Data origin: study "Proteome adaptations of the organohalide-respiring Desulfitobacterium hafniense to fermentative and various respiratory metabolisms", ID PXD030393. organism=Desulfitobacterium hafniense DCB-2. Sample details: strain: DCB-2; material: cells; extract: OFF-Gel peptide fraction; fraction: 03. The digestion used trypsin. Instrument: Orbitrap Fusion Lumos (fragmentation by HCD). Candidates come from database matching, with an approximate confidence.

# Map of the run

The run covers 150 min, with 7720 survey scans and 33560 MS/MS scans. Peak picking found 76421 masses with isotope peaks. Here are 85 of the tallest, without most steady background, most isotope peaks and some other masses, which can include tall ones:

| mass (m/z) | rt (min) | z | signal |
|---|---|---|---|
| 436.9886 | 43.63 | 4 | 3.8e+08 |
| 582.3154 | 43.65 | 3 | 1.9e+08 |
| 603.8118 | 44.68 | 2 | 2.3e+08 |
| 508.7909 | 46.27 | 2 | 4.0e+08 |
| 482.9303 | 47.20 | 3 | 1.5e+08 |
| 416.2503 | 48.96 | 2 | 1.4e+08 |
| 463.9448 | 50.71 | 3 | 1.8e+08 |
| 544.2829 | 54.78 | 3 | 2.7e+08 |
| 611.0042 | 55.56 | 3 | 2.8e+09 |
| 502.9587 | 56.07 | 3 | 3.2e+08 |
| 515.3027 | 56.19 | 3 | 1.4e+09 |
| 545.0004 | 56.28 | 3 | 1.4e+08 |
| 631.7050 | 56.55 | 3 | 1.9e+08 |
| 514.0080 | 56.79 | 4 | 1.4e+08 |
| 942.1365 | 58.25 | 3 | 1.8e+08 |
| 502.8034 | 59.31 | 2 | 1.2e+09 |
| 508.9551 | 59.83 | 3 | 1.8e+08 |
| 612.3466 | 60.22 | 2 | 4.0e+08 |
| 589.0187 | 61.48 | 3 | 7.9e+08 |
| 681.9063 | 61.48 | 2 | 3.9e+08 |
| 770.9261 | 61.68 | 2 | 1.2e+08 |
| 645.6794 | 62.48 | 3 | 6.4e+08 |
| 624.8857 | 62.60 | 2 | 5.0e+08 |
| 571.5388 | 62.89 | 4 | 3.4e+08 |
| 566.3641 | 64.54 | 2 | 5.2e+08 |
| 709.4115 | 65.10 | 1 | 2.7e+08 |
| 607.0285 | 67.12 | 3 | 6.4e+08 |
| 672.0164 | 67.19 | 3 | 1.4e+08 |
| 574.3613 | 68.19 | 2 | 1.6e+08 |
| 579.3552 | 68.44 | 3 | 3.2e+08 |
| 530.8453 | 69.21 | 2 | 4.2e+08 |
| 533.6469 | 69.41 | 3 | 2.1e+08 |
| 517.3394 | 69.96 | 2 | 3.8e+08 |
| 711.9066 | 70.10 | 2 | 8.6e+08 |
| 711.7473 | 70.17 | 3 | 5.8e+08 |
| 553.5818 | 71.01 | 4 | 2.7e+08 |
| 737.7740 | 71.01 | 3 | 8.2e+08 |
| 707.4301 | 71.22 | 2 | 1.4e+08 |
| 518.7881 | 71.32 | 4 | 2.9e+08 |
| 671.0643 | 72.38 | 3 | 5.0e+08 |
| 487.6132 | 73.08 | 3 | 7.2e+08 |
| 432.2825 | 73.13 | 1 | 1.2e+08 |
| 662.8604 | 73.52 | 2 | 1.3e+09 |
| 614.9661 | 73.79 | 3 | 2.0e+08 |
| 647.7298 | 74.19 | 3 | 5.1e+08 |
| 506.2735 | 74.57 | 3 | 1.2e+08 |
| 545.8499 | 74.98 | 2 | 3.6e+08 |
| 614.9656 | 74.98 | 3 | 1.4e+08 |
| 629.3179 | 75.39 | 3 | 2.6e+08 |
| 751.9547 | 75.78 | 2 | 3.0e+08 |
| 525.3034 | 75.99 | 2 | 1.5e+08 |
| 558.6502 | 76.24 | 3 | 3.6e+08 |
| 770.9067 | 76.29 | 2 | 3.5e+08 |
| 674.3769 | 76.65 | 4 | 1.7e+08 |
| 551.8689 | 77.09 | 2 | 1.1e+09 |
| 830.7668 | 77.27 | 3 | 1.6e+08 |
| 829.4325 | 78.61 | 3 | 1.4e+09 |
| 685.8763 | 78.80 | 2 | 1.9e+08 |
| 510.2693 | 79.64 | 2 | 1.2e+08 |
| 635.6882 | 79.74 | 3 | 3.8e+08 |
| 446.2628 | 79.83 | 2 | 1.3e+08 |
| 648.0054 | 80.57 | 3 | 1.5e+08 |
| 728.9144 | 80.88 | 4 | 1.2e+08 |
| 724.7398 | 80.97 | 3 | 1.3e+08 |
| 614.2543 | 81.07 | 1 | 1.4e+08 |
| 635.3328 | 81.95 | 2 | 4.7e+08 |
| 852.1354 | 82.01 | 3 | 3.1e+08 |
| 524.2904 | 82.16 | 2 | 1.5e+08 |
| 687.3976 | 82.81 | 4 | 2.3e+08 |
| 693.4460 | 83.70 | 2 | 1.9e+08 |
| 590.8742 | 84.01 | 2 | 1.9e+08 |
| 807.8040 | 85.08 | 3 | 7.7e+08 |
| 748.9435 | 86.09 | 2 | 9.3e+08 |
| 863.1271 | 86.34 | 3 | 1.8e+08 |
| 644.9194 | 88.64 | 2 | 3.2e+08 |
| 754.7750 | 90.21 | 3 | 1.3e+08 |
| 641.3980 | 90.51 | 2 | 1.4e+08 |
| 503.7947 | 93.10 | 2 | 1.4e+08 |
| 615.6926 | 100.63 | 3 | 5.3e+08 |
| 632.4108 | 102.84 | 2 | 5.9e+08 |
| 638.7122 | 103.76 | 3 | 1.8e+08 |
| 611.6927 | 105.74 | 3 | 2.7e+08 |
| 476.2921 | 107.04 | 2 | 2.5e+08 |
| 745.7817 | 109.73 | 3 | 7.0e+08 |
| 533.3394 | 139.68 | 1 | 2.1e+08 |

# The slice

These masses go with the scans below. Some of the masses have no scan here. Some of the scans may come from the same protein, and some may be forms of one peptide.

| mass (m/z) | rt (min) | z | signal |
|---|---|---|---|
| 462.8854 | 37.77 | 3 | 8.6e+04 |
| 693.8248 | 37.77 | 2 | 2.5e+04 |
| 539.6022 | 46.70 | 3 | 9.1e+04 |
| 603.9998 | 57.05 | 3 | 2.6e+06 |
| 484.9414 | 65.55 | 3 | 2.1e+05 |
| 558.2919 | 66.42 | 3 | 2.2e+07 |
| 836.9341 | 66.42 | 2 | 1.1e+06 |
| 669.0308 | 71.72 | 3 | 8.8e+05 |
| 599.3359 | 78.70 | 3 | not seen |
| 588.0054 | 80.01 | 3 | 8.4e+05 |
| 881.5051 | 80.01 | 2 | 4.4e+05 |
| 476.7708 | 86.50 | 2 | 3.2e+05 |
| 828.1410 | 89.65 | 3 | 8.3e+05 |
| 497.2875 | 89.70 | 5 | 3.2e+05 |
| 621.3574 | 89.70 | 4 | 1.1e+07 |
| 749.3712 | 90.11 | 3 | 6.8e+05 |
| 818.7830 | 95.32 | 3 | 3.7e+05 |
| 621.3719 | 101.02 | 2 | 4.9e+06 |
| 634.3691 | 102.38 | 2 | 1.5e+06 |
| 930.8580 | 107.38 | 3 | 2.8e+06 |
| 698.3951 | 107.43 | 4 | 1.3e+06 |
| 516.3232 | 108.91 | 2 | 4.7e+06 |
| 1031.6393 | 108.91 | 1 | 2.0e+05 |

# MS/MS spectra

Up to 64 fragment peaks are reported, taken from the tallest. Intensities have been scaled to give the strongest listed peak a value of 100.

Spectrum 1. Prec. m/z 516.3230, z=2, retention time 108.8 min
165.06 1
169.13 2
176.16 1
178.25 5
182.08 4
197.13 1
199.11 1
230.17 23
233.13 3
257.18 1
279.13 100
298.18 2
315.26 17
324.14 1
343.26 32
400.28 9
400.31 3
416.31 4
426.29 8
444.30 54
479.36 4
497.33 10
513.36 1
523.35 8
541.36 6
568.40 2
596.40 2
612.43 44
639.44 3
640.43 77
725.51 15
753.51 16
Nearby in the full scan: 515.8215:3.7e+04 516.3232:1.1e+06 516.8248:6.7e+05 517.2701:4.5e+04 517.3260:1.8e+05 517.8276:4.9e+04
Proposed peptide: (+229.16)-ITPVIPY
ID confidence: very high, 99%
Protein: Ribose-phosphate pyrophosphokinase (prs, B8FY56)
Peaks accounted for:
  169.13 internal PV-CO
  182.08 y1
  197.13 internal PV
  199.11 internal TP
  230.17 whole tag
  279.13 y2
  298.18 internal TPV
  315.26 a1
  343.26 b1
  416.31 a2
  426.29 b2-H2O
  444.30 b2
  513.36 a3
  523.35 b3-H2O
  541.36 b3
  612.43 a4
  640.43 b4
  725.51 a5
  753.51 b5

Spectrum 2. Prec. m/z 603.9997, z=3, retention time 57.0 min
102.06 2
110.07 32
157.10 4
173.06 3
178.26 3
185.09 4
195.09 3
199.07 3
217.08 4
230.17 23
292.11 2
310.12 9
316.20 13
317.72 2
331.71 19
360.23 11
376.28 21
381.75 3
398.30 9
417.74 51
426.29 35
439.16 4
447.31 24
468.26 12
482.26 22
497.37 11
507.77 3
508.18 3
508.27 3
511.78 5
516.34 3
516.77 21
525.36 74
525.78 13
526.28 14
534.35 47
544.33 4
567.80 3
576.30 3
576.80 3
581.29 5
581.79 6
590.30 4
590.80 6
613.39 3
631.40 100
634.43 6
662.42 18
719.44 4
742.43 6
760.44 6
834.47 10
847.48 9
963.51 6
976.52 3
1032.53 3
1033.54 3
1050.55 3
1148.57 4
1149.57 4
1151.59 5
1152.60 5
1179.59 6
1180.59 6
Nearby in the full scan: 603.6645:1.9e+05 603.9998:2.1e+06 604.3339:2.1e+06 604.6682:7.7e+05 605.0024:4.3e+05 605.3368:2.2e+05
Proposed peptide: (+229.16)-PVVHGDESEPSAK(+229.16)
ID confidence: very high, 99%
Protein: Periplasmic solute binding protein (Dhaf_2998, B8FYU8)
Peaks accounted for:
  102.06 Imm-E
  110.07 Imm-H
  157.10 internal PS-CO
  173.06 internal GD
  185.09 internal PS
  195.09 internal HG
  199.07 internal ES-H2O
  217.08 internal ES
  230.17 whole tag
  310.12 internal HGD
  316.20 y4++
  331.71 b4++
  360.23 b5++
  376.28 y1
  398.30 a2
  417.74 b6++
  426.29 b2
  439.16 internal HGDE
  447.31 y2
  482.26 b7++
  497.37 a3
  516.34 y3-H2O
  516.77 b8-H2O++
  525.36 b3
  525.78 b8++
  526.28 b8++ isotope
  534.35 y3
  581.29 b9-H2O++
  581.79 b9-H2O++ isotope
  590.30 b9++
  590.80 b9++ isotope
  613.39 y4-H2O
  631.40 y4
  634.43 a4
  662.42 b4
  719.44 b5
  742.43 y5-H2O
  760.44 y5
  834.47 b6
  847.48 y6
  963.51 b7
  976.52 y7
  1032.53 b8-H2O
  1033.54 b8-H2O isotope
  1050.55 b8
  1148.57 y9
  1149.57 y9 isotope
  1151.59 a9
  1152.60 a9 isotope
  1179.59 b9
  1180.59 b9 isotope

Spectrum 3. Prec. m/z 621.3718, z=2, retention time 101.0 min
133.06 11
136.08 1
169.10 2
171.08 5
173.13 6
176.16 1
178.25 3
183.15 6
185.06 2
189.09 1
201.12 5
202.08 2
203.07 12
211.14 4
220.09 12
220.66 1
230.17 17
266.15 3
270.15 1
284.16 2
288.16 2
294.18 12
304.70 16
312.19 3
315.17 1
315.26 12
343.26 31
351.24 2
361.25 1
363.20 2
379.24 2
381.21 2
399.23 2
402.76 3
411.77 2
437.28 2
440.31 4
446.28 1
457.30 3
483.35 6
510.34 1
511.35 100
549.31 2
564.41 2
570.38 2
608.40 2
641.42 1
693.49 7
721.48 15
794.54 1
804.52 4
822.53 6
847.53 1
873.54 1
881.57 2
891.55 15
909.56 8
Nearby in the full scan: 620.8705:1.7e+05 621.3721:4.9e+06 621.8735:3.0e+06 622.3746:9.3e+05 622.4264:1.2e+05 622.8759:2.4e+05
Proposed peptide: (+229.16)-IPAPITSLSN
ID confidence: very high, 99%
Protein: UPF0210 protein Dhaf_1127 (Dhaf_1127, B8FZW3)
Peaks accounted for:
  133.06 y1
  169.10 internal PA
  171.08 internal TS-H2O
  173.13 internal SL-CO
  183.15 internal PI-CO
  189.09 internal TS
  201.12 internal SL
  202.08 y2-H2O
  203.07 y2-NH3
  211.14 internal PI
  220.09 y2
  230.17 whole tag
  266.15 internal PAP
  270.15 internal SLS-H2O
  288.16 internal SLS
  294.18 internal PIT-H2O
  312.19 internal PIT
  315.17 y3-H2O
  315.26 a1
  343.26 b1
  379.24 internal PAPI
  399.23 internal PITS
  440.31 b2
  483.35 a3
  511.35 b3
  608.40 b4
  693.49 a5
  721.48 b5
  794.54 a6
  804.52 b6-H2O
  822.53 b6
  881.57 a7
  891.55 b7-H2O
  909.56 b7

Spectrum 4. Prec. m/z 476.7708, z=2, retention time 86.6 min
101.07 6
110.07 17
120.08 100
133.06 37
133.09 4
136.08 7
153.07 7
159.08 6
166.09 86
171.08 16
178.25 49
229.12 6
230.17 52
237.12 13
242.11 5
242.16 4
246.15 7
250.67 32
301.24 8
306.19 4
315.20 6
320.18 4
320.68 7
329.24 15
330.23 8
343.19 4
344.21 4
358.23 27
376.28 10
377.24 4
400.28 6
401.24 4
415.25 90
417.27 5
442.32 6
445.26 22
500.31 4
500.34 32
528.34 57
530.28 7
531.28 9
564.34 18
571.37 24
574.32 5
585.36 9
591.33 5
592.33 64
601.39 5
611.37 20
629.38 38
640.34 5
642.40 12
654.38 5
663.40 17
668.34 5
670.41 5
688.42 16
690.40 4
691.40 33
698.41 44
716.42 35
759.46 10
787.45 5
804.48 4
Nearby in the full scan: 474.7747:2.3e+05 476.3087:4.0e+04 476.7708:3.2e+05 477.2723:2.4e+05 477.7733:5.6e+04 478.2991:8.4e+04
Proposed peptide: (+229.16)-QGITSAF
ID confidence: very high, 99%
Protein: FAD:protein FMN transferase (Dhaf_1499, B8FP26)
Peaks accounted for:
  101.07 Imm-Q
  120.08 Imm-F
  159.08 internal SA
  166.09 y1
  230.17 whole tag
  237.12 y2
  330.23 a1
  358.23 b1
  415.25 b2
  500.34 a3
  528.34 b3
  601.39 a4
  611.37 b4-H2O
  629.38 b4
  688.42 a5
  698.41 b5-H2O
  716.42 b5
  759.46 a6
  787.45 b6

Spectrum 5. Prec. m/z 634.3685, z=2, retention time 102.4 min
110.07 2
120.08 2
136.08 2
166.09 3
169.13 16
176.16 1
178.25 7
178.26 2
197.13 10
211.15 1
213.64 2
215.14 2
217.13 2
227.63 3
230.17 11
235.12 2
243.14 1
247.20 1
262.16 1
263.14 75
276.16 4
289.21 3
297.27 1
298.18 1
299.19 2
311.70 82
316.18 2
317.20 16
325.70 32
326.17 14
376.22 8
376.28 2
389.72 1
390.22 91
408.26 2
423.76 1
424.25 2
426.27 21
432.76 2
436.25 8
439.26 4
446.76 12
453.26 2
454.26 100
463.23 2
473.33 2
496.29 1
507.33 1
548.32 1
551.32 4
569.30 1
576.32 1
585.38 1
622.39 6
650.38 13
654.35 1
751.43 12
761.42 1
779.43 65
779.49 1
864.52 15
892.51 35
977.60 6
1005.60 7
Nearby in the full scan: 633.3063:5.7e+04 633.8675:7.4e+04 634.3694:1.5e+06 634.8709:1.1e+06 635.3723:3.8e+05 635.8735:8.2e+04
Proposed peptide: (+229.16)-SHPVELIPF
ID confidence: very high, 99%
Protein: Large ribosomal subunit protein uL6 (rplF, B8G1Y1)
Peaks accounted for:
  110.07 Imm-H
  120.08 Imm-F
  166.09 y1
  169.13 internal PV-CO
  197.13 internal PV
  211.15 internal IP
  215.14 internal EL-CO
  230.17 whole tag
  235.12 internal HP
  243.14 internal EL
  263.14 y2
  289.21 a1
  317.20 b1
  325.70 b4++
  326.17 internal PVE
  376.22 y3
  390.22 b5++
  426.27 a2
  436.25 b2-H2O
  439.26 internal PVEL
  446.76 b6++
  454.26 b2
  463.23 internal HPVE
  551.32 b3
  622.39 a4
  650.38 b4
  751.43 a5
  761.42 b5-H2O
  779.43 b5
  864.52 a6
  892.51 b6
  977.60 a7
  1005.60 b7

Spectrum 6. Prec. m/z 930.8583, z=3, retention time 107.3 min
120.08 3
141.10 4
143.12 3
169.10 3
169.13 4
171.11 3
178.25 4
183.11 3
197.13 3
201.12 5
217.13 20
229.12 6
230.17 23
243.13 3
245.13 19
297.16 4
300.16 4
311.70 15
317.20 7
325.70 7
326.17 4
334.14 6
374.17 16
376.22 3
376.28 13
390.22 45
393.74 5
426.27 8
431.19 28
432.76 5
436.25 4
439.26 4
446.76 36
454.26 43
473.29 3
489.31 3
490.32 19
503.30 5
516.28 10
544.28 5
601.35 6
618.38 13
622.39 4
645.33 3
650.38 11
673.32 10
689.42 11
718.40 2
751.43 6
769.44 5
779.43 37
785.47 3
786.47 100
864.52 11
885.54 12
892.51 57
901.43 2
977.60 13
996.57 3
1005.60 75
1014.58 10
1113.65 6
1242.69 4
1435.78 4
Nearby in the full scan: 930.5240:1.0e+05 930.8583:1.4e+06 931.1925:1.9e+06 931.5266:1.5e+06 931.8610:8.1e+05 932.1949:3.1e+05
Against scan 5, the neutral mass is about 1522.83 Da heavier. Shared peaks include scan 5's b2, b4, b4++, b5, b5++, b6, b6++ and b7.
Proposed peptide: (+229.16)-SHPVELIPFEGIEVEVPAQNK(+229.16)
ID confidence: very high, 99%
Protein: Large ribosomal subunit protein uL6 (rplF, B8G1Y1)
Peaks accounted for:
  120.08 Imm-F
  141.10 internal PA-CO
  143.12 internal GI-CO
  169.10 internal PA
  169.13 internal PV-CO
  171.11 internal GI
  197.13 internal PV
  201.12 internal VE-CO
  217.13 internal PF-CO
  229.12 internal VE
  230.17 whole tag
  243.13 internal EL
  245.13 internal PF
  297.16 internal PAQ
  300.16 internal EGI
  317.20 b1
  325.70 b4++
  326.17 internal PVE
  334.14 internal FEG
  374.17 internal PFE
  376.28 y1
  390.22 b5++
  393.74 y5++
  426.27 a2
  431.19 internal PFEG
  436.25 b2-H2O
  439.26 internal PVEL
  446.76 b6++
  454.26 b2
  473.29 y2-NH3
  490.32 y2
  503.30 b7++
  544.28 internal PFEGI
  601.35 y3-NH3
  618.38 y3
  622.39 a4
  650.38 b4
  673.32 internal PFEGIE
  689.42 y4
  718.40 b11++
  751.43 a5
  769.44 y5-NH3
  779.43 b5
  786.47 y5
  864.52 a6
  885.54 y6
  892.51 b6
  977.60 a7
  996.57 y7-H2O
  1005.60 b7
  1014.58 y7
  1113.65 y8
  1242.69 y9
  1435.78 b11

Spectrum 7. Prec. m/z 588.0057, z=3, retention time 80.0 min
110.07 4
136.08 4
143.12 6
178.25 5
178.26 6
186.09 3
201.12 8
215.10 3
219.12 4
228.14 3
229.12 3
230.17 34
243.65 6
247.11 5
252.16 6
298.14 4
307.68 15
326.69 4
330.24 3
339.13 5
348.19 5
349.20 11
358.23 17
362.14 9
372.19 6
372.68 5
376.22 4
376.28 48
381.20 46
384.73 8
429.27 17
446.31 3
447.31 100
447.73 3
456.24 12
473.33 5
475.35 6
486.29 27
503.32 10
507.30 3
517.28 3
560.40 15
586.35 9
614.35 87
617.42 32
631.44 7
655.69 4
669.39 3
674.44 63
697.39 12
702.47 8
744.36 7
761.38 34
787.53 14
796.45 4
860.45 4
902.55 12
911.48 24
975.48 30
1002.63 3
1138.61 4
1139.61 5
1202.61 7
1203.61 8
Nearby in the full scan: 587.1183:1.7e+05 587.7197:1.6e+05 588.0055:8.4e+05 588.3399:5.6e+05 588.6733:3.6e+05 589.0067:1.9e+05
Proposed peptide: (+229.16)-QAGQM(+15.99)VDLGGIAK(+229.16)
ID confidence: very high, 99%
Protein: FAD:protein FMN transferase (Dhaf_1499, B8FP26)
Peaks accounted for:
  186.09 internal GQ
  201.12 internal DL-CO
  215.10 internal VD
  219.12 internal M(+15.99)V-CO
  228.14 internal LGG
  229.12 internal DL
  230.17 whole tag
  247.11 internal M(+15.99)V
  330.24 a1
  358.23 b1
  362.14 internal M(+15.99)VD
  376.28 y1
  429.27 b2
  447.31 y2
  486.29 b3
  560.40 y3
  586.35 a4
  614.35 b4
  617.42 y4
  674.44 y5
  697.39 b5-CH4SO
  744.36 b5-NH3
  761.38 b5
  787.53 y6
  796.45 b6-CH4SO
  860.45 b6
  902.55 y7
  911.48 b7-CH4SO
  975.48 b7
  1138.61 b10-CH4SO
  1139.61 b10-CH4SO isotope
  1202.61 b10
  1203.61 b10 isotope

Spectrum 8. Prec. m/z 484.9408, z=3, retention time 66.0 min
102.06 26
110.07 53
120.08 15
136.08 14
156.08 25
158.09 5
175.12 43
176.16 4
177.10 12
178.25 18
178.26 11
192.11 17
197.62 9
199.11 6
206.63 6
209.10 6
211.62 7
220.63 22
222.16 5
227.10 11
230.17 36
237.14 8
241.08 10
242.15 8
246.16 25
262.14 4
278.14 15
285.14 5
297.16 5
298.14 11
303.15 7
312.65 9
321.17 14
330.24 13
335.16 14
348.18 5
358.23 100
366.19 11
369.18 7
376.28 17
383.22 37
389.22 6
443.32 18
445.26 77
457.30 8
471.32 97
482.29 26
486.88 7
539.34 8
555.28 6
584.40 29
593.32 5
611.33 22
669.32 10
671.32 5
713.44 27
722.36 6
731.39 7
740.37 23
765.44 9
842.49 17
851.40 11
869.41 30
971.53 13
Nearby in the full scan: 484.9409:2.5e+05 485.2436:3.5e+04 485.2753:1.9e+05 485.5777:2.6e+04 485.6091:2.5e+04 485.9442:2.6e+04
Proposed peptide: (+229.16)-QIIEQ(+0.98)EVHAR
ID confidence: very high, 99%
Protein: Protein-arginine kinase (mcsB, B8G1T2)
Peaks accounted for:
  102.06 Imm-E
  110.07 Imm-H
  158.09 y1-NH3
  175.12 y1
  192.11 y3++
  209.10 internal HA
  230.17 whole tag
  237.14 internal VH
  246.16 y2
  297.16 y5-H2O++
  330.24 a1
  358.23 b1
  366.19 y3-NH3
  383.22 y3
  443.32 a2
  471.32 b2
  482.29 y4
  584.40 b3
  593.32 y5-H2O
  611.33 y5
  713.44 b4
  722.36 y6-H2O
  740.37 y6
  842.49 b5
  851.40 y7-H2O
  869.41 y7
  971.53 b6

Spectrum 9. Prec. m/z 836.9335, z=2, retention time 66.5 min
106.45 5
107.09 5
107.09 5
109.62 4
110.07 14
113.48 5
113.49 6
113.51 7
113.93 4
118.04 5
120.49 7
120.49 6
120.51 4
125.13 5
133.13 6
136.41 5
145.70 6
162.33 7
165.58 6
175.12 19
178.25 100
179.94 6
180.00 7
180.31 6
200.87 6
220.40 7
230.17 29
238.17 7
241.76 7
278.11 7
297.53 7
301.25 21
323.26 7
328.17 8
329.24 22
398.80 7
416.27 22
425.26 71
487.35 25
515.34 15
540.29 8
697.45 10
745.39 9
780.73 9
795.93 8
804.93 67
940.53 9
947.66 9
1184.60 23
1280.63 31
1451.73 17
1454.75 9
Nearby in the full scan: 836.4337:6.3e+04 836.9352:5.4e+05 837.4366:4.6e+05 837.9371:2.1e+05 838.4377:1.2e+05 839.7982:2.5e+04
Proposed peptide: (+229.16)-VSVM(+15.99)VNEEDHLR
ID confidence: very high, 99%
Protein: Protein-arginine kinase (mcsB, B8G1T2)
Peaks accounted for:
  110.07 Imm-H
  175.12 y1
  230.17 whole tag
  301.25 a1
  329.24 b1
  416.27 b2
  425.26 y3
  487.35 a3
  515.34 b3
  540.29 y4
  697.45 b5-CH4SO
  804.93 prec-CH4SO++
  940.53 b7-CH4SO
  1184.60 b9-CH4SO
  1280.63 y11-CH4SO

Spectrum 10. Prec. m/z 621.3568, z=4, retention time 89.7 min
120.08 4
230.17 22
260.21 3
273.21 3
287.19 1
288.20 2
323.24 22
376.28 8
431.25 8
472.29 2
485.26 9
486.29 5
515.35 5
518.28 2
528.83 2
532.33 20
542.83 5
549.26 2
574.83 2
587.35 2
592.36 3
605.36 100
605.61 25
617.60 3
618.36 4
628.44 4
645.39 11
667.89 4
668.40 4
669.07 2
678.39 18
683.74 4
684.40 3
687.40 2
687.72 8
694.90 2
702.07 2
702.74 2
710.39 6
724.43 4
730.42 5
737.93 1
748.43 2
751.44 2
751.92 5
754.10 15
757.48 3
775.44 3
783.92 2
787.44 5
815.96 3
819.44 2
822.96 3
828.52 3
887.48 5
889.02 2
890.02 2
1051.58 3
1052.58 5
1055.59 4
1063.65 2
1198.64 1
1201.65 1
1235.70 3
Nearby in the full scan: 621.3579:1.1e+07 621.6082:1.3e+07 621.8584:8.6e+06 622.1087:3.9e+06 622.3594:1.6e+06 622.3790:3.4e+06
Proposed peptide: (+229.16)-GM(+15.99)DK(+229.16)ELVGDFAAEIRK(+229.16)
ID confidence: very high, 99%
Protein: Large ribosomal subunit protein uL6 (rplF, B8G1Y1)
Peaks accounted for:
  120.08 Imm-F
  230.17 whole tag
  287.19 b1
  323.24 y3++
  376.28 y1
  485.26 b3-CH4SO
  515.35 y2-NH3
  518.28 b5++
  532.33 y7++
  549.26 b3
  574.83 b6++
  605.36 prec-CH4SO++++
  605.61 prec-CH4SO++++ isotope
  618.36 y9++
  628.44 y3-NH3
  645.39 y13+++
  667.89 y10++
  668.40 y10++ isotope
  683.74 y14+++
  710.39 b9++
  724.43 y11++
  757.48 y4-NH3
  783.92 b10++
  819.44 b11++
  828.52 y5-NH3
  1063.65 y7
  1235.70 y9

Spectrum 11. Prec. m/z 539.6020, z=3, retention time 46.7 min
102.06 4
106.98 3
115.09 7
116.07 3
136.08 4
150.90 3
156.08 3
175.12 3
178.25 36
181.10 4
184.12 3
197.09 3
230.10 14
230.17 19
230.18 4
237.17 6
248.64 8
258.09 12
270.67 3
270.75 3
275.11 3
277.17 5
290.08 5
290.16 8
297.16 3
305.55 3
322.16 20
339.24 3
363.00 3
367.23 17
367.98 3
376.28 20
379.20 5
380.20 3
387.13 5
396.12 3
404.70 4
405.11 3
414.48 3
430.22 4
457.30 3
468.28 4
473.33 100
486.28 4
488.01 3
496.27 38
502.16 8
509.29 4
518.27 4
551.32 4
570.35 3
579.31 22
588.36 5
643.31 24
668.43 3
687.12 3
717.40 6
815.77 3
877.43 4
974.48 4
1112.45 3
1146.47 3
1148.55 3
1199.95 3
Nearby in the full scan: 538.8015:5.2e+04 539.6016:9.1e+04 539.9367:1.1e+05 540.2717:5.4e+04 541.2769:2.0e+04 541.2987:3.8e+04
Proposed peptide: (+229.16)-HEM(+15.99)PC(+57.02)Q(+0.98)DPK(+229.16)
ID confidence: very high, 99%
Protein: Glutamate synthase (NADPH), homotetrameric (Dhaf_3501, B8FQ58)
Peaks accounted for:
  102.06 Imm-E
  184.12 b1++
  230.10 internal PC(+57.02)-CO
  230.17 whole tag
  237.17 y2++
  248.64 b2++
  258.09 internal PC(+57.02)
  290.08 internal C(+57.02)Q(+0.98)
  322.16 b3++
  339.24 a1
  367.23 b1
  376.28 y1
  387.13 internal PC(+57.02)Q(+0.98)
  405.11 internal C(+57.02)Q(+0.98)D
  430.22 y5-H2O++
  468.28 a2
  473.33 y2
  496.27 b2
  502.16 internal PC(+57.02)Q(+0.98)D
  518.27 prec-CH4SO+++
  570.35 y3-H2O
  579.31 b3-CH4SO
  588.36 y3
  643.31 b3
  717.40 y4
  877.43 y5
  974.48 y6

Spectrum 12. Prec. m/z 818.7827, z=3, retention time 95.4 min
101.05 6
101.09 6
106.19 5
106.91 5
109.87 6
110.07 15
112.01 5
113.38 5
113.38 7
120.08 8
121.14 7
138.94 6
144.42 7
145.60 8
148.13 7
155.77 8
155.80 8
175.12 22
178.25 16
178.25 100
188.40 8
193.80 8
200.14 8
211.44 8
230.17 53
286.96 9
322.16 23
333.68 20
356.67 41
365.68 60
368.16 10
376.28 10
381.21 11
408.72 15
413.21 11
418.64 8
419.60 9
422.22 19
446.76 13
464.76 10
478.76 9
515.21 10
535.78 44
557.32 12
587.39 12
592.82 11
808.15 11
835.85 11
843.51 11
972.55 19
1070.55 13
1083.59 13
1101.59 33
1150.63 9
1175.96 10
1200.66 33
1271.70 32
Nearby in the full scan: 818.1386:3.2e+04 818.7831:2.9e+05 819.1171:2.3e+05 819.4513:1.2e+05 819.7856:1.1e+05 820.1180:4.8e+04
Proposed peptide: (+229.16)-EM(+15.99)HSLINIAVEEQQIVVTR
ID confidence: high, 90%
Also possible: (+229.16)-EMH(+15.99)SLINIAVEEQQIVVTR (very low, 10%)
Protein: Large ribosomal subunit protein uL6 (rplF, B8G1Y1)
Peaks accounted for (top candidate):
  110.07 Imm-H
  175.12 y1
  230.17 whole tag
  322.16 b3++
  356.67 b4-H2O++
  365.68 b4++
  413.21 b5-H2O++
  422.22 b5++
  478.76 b6++
  515.21 internal EEQQ
  535.78 b7++
  587.39 y5
  843.51 y7
  972.55 y8
  1070.55 b7
  1083.59 y9-H2O
  1101.59 y9
  1200.66 y10
  1271.70 y11

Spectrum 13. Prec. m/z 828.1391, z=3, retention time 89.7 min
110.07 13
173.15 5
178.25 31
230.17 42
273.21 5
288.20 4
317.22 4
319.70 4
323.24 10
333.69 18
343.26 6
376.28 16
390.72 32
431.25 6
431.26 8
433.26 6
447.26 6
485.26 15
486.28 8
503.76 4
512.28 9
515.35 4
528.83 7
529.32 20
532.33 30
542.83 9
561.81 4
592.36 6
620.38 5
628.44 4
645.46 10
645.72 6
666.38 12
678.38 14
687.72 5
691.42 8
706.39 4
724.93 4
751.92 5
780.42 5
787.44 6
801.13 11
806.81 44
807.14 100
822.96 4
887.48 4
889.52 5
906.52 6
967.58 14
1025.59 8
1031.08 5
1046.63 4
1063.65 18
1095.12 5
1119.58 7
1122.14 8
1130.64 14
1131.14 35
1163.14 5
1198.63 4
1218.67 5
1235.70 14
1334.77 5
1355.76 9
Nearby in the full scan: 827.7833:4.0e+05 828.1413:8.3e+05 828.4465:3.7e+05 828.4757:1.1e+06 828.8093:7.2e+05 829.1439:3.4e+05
Same neutral mass as scan 10, in a different charge state and at about the same time. Shared peaks include scan 10's y1, y3++, y7, y7++ and y9.
Proposed peptide: (+229.16)-GM(+15.99)DK(+229.16)ELVGDFAAEIRK(+229.16)
ID confidence: high, 90%
Protein: Large ribosomal subunit protein uL6 (rplF, B8G1Y1)
Peaks accounted for:
  230.17 whole tag
  323.24 y3++
  376.28 y1
  485.26 b3-CH4SO
  515.35 y2-NH3
  532.33 y7++
  628.44 y3-NH3
  645.46 y3
  806.81 prec-CH4SO+++
  807.14 prec-CH4SO+++ isotope
  906.52 b4
  967.58 y13++
  1046.63 y7-NH3
  1063.65 y7
  1130.64 b6-H2O
  1218.67 y9-NH3
  1235.70 y9
  1334.77 y10
  1355.76 b9-CH4SO

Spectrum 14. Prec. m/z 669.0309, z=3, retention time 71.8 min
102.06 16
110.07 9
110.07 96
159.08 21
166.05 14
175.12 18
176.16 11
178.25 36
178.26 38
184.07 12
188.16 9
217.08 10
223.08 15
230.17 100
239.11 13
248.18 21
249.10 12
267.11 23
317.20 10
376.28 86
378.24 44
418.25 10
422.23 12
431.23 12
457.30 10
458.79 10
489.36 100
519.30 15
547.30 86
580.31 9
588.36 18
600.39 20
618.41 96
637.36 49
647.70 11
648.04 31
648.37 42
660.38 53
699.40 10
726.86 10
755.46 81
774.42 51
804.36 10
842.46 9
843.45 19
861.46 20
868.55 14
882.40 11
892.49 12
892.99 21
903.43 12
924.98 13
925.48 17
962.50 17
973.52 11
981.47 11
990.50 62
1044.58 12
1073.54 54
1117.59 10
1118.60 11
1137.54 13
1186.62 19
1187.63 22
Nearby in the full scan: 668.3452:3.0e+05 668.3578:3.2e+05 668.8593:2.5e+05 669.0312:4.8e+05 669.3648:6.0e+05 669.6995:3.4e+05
Proposed peptide: (+229.16)-STEINSEM(+15.99)IHELK(+229.16)
ID confidence: very high, 99%
Protein: Aliphatic sulfonates family ABC transporter, periplsmic ligand-binding protein (Dhaf_3641, B8FQX1)
Peaks accounted for:
  102.06 Imm-E
  110.07 Imm-H
  217.08 internal SE
  230.17 whole tag
  239.11 internal HE-CO
  249.10 internal HE-H2O
  267.11 internal HE
  317.20 b1
  376.28 y1
  378.24 y4++
  418.25 b2
  489.36 y2
  519.30 a3
  547.30 b3
  600.39 y3-H2O
  618.41 y3
  647.70 prec-CH4SO+++
  660.38 b4
  755.46 y4
  774.42 b5
  843.45 b6-H2O
  861.46 b6
  868.55 y5
  962.50 a7
  990.50 b7
  1073.54 b8-CH4SO
  1137.54 b8
  1186.62 b9-CH4SO
  1187.63 b9-CH4SO isotope

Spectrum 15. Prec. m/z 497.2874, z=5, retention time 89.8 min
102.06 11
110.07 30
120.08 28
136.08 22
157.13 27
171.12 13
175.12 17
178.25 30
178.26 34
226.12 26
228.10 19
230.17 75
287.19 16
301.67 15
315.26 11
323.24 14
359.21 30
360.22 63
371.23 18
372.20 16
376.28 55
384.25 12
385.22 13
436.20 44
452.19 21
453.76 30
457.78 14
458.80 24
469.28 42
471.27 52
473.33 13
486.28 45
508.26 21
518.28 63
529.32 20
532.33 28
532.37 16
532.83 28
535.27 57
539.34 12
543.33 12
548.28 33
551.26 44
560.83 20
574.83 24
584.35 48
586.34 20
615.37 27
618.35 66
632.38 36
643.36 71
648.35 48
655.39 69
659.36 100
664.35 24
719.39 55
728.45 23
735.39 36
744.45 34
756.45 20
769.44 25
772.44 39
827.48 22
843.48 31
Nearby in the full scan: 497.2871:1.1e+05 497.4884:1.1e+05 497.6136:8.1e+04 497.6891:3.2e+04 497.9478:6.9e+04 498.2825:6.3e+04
The same neutral mass as scan 10, at another charge and at about the same time. The peaks in common include scan 10's b1, b5++, b6++, y1, y3++, y7++ and y9++.
Proposed peptide: (+229.16)-GM(+15.99)DK(+229.16)ELVGDFAAEIRK(+229.16)
ID confidence: very high, 99%
Protein: Large ribosomal subunit protein uL6 (rplF, B8G1Y1)
Peaks accounted for:
  102.06 Imm-E
  120.08 Imm-F
  230.17 whole tag
  287.19 b1
  323.24 y3++
  376.28 y1
  453.76 b4++
  458.80 y6++
  518.28 b5++
  532.33 y7++
  532.83 y7++ isotope
  574.83 b6++
  618.35 y9++

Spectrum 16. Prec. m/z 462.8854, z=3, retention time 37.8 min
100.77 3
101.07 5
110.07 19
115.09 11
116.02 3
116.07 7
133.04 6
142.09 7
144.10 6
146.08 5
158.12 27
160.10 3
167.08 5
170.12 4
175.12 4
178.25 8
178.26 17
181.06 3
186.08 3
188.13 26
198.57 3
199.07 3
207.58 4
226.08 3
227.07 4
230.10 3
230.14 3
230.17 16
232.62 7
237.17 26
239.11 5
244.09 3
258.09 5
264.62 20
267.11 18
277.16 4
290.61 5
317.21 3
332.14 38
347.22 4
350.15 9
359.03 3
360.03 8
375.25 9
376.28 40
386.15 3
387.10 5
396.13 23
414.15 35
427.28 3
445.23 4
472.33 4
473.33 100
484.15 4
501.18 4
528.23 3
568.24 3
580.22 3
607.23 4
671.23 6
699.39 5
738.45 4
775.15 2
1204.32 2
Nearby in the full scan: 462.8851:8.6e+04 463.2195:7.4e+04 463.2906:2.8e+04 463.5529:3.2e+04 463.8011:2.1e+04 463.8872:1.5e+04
Against scan 11, the neutral mass is about 230.15 Da lighter. Recurring here: scan 11's y1, y2 and y2++.
Proposed peptide: HEM(+15.99)PC(+57.02)QDPK(+229.16)
ID confidence: very high, 98%
Protein: Glutamate synthase (NADPH), homotetrameric (Dhaf_3501, B8FQ58)
Peaks accounted for:
  101.07 Imm-Q
  110.07 Imm-H
  133.04 Imm-C(cam)
  198.57 b3-H2O++
  207.58 b3++
  230.10 internal PC(+57.02)-CO
  230.17 whole tag
  237.17 y2++
  239.11 a2
  244.09 internal QD
  258.09 internal PC(+57.02)
  267.11 b2
  350.15 b3-CH4SO
  376.28 y1
  386.15 a3
  396.13 b3-H2O
  414.15 b3
  473.33 y2
  501.18 internal PC(+57.02)QD
  607.23 b5-CH4SO
  671.23 b5
  699.39 y4-NH3

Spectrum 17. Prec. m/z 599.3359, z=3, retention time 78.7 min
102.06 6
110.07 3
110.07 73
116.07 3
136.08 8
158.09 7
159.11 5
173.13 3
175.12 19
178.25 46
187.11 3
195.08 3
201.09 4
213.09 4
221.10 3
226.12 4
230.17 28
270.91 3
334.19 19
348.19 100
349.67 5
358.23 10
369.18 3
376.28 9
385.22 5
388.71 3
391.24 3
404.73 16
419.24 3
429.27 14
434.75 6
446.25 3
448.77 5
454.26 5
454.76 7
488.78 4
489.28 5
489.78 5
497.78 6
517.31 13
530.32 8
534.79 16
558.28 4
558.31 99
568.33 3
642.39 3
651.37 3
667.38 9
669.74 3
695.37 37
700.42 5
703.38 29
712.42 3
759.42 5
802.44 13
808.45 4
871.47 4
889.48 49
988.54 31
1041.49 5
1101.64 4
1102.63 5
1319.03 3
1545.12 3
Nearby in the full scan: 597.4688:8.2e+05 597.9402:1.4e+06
Proposed peptide: (+229.16)-QAEHLVSVGESLAAR
ID confidence: very high, 99%
Protein: UPF0210 protein Dhaf_1127 (Dhaf_1127, B8FZW3)
Peaks accounted for:
  102.06 Imm-E
  110.07 Imm-H
  158.09 y1-NH3
  159.11 internal VS-CO
  175.12 y1
  187.11 internal VS
  201.09 internal AE
  230.17 whole tag
  348.19 b4++
  358.23 b1
  404.73 b5++
  429.27 b2
  454.26 b6++
  488.78 b7-H2O++
  489.28 b7-H2O++ isotope
  489.78 b7-H2O++ 2nd isotope
  497.78 b7++
  517.31 y5
  530.32 a3
  558.31 b3
  667.38 a4
  695.37 b4
  703.38 y7
  802.44 y8
  808.45 b5
  871.47 y9-H2O
  889.48 y9
  988.54 y10
  1101.64 y11
  1102.63 y11 isotope

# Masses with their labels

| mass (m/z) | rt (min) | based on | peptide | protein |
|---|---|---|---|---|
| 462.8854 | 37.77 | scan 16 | HEM(+15.99)PC(+57.02)QDPK(+229.16) | Glutamate synthase (NADPH), homotetrameric (B8FQ58) |
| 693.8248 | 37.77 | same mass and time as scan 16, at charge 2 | HEM(+15.99)PC(+57.02)QDPK(+229.16) | Glutamate synthase (NADPH), homotetrameric (B8FQ58) |
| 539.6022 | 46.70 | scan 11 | (+229.16)-HEM(+15.99)PC(+57.02)Q(+0.98)DPK(+229.16) | Glutamate synthase (NADPH), homotetrameric (B8FQ58) |
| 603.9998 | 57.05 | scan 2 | (+229.16)-PVVHGDESEPSAK(+229.16) | Periplasmic solute binding protein (B8FYU8) |
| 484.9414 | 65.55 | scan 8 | (+229.16)-QIIEQ(+0.98)EVHAR | mcsB |
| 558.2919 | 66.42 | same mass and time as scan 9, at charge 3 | (+229.16)-VSVM(+15.99)VNEEDHLR | mcsB |
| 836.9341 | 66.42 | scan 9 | (+229.16)-VSVM(+15.99)VNEEDHLR | mcsB |
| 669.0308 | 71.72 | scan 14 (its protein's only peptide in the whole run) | (+229.16)-STEINSEM(+15.99)IHELK(+229.16) | Aliphatic sulfonates family ABC transporter, periplsmic ligand-binding protein (B8FQX1) (rests on one peptide) |
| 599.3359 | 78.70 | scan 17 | (+229.16)-QAEHLVSVGESLAAR | UPF0210 protein Dhaf_1127 (B8FZW3) |
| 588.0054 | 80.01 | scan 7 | (+229.16)-QAGQM(+15.99)VDLGGIAK(+229.16) | FAD:protein FMN transferase (B8FP26) |
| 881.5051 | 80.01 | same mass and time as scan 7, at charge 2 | (+229.16)-QAGQM(+15.99)VDLGGIAK(+229.16) | FAD:protein FMN transferase (B8FP26) |
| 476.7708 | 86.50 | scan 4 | (+229.16)-QGITSAF | FAD:protein FMN transferase (B8FP26) |
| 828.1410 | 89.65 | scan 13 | (+229.16)-GM(+15.99)DK(+229.16)ELVGDFAAEIRK(+229.16) | rplF |
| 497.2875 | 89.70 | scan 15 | (+229.16)-GM(+15.99)DK(+229.16)ELVGDFAAEIRK(+229.16) | rplF |
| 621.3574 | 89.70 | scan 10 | (+229.16)-GM(+15.99)DK(+229.16)ELVGDFAAEIRK(+229.16) | rplF |
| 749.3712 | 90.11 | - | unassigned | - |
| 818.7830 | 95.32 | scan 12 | (+229.16)-EM(+15.99)HSLINIAVEEQQIVVTR (site uncertain) | rplF |
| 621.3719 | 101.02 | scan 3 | (+229.16)-IPAPITSLSN | UPF0210 protein Dhaf_1127 (B8FZW3) |
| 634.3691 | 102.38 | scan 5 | (+229.16)-SHPVELIPF | rplF |
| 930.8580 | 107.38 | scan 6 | (+229.16)-SHPVELIPFEGIEVEVPAQNK(+229.16) | rplF |
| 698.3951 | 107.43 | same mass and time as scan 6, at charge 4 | (+229.16)-SHPVELIPFEGIEVEVPAQNK(+229.16) | rplF |
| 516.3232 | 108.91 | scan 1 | (+229.16)-ITPVIPY | prs |
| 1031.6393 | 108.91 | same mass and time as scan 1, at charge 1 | (+229.16)-ITPVIPY | prs |

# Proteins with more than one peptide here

- Scans 3 and 17: 2 peptides of UPF0210 protein Dhaf_1127 (Dhaf_1127, B8FZW3). These scans cover residues 55-69 and 446-455 of its 455 residues.
- Scans 4 and 7: 2 peptides of FAD:protein FMN transferase (Dhaf_1499, B8FP26). These scans cover residues 196-208 and 222-228 of its 380 residues.
- Scans 5, 6, 10, 12, 13 and 15: 4 peptides of Large ribosomal subunit protein uL6 (rplF, B8G1Y1). These scans cover residues 36-54, 110-130 and 135-150 of its 184 residues.
- Scans 8 and 9: 2 peptides of Protein-arginine kinase (mcsB, B8G1T2). These scans cover residues 112-123 and 244-253 of its 350 residues.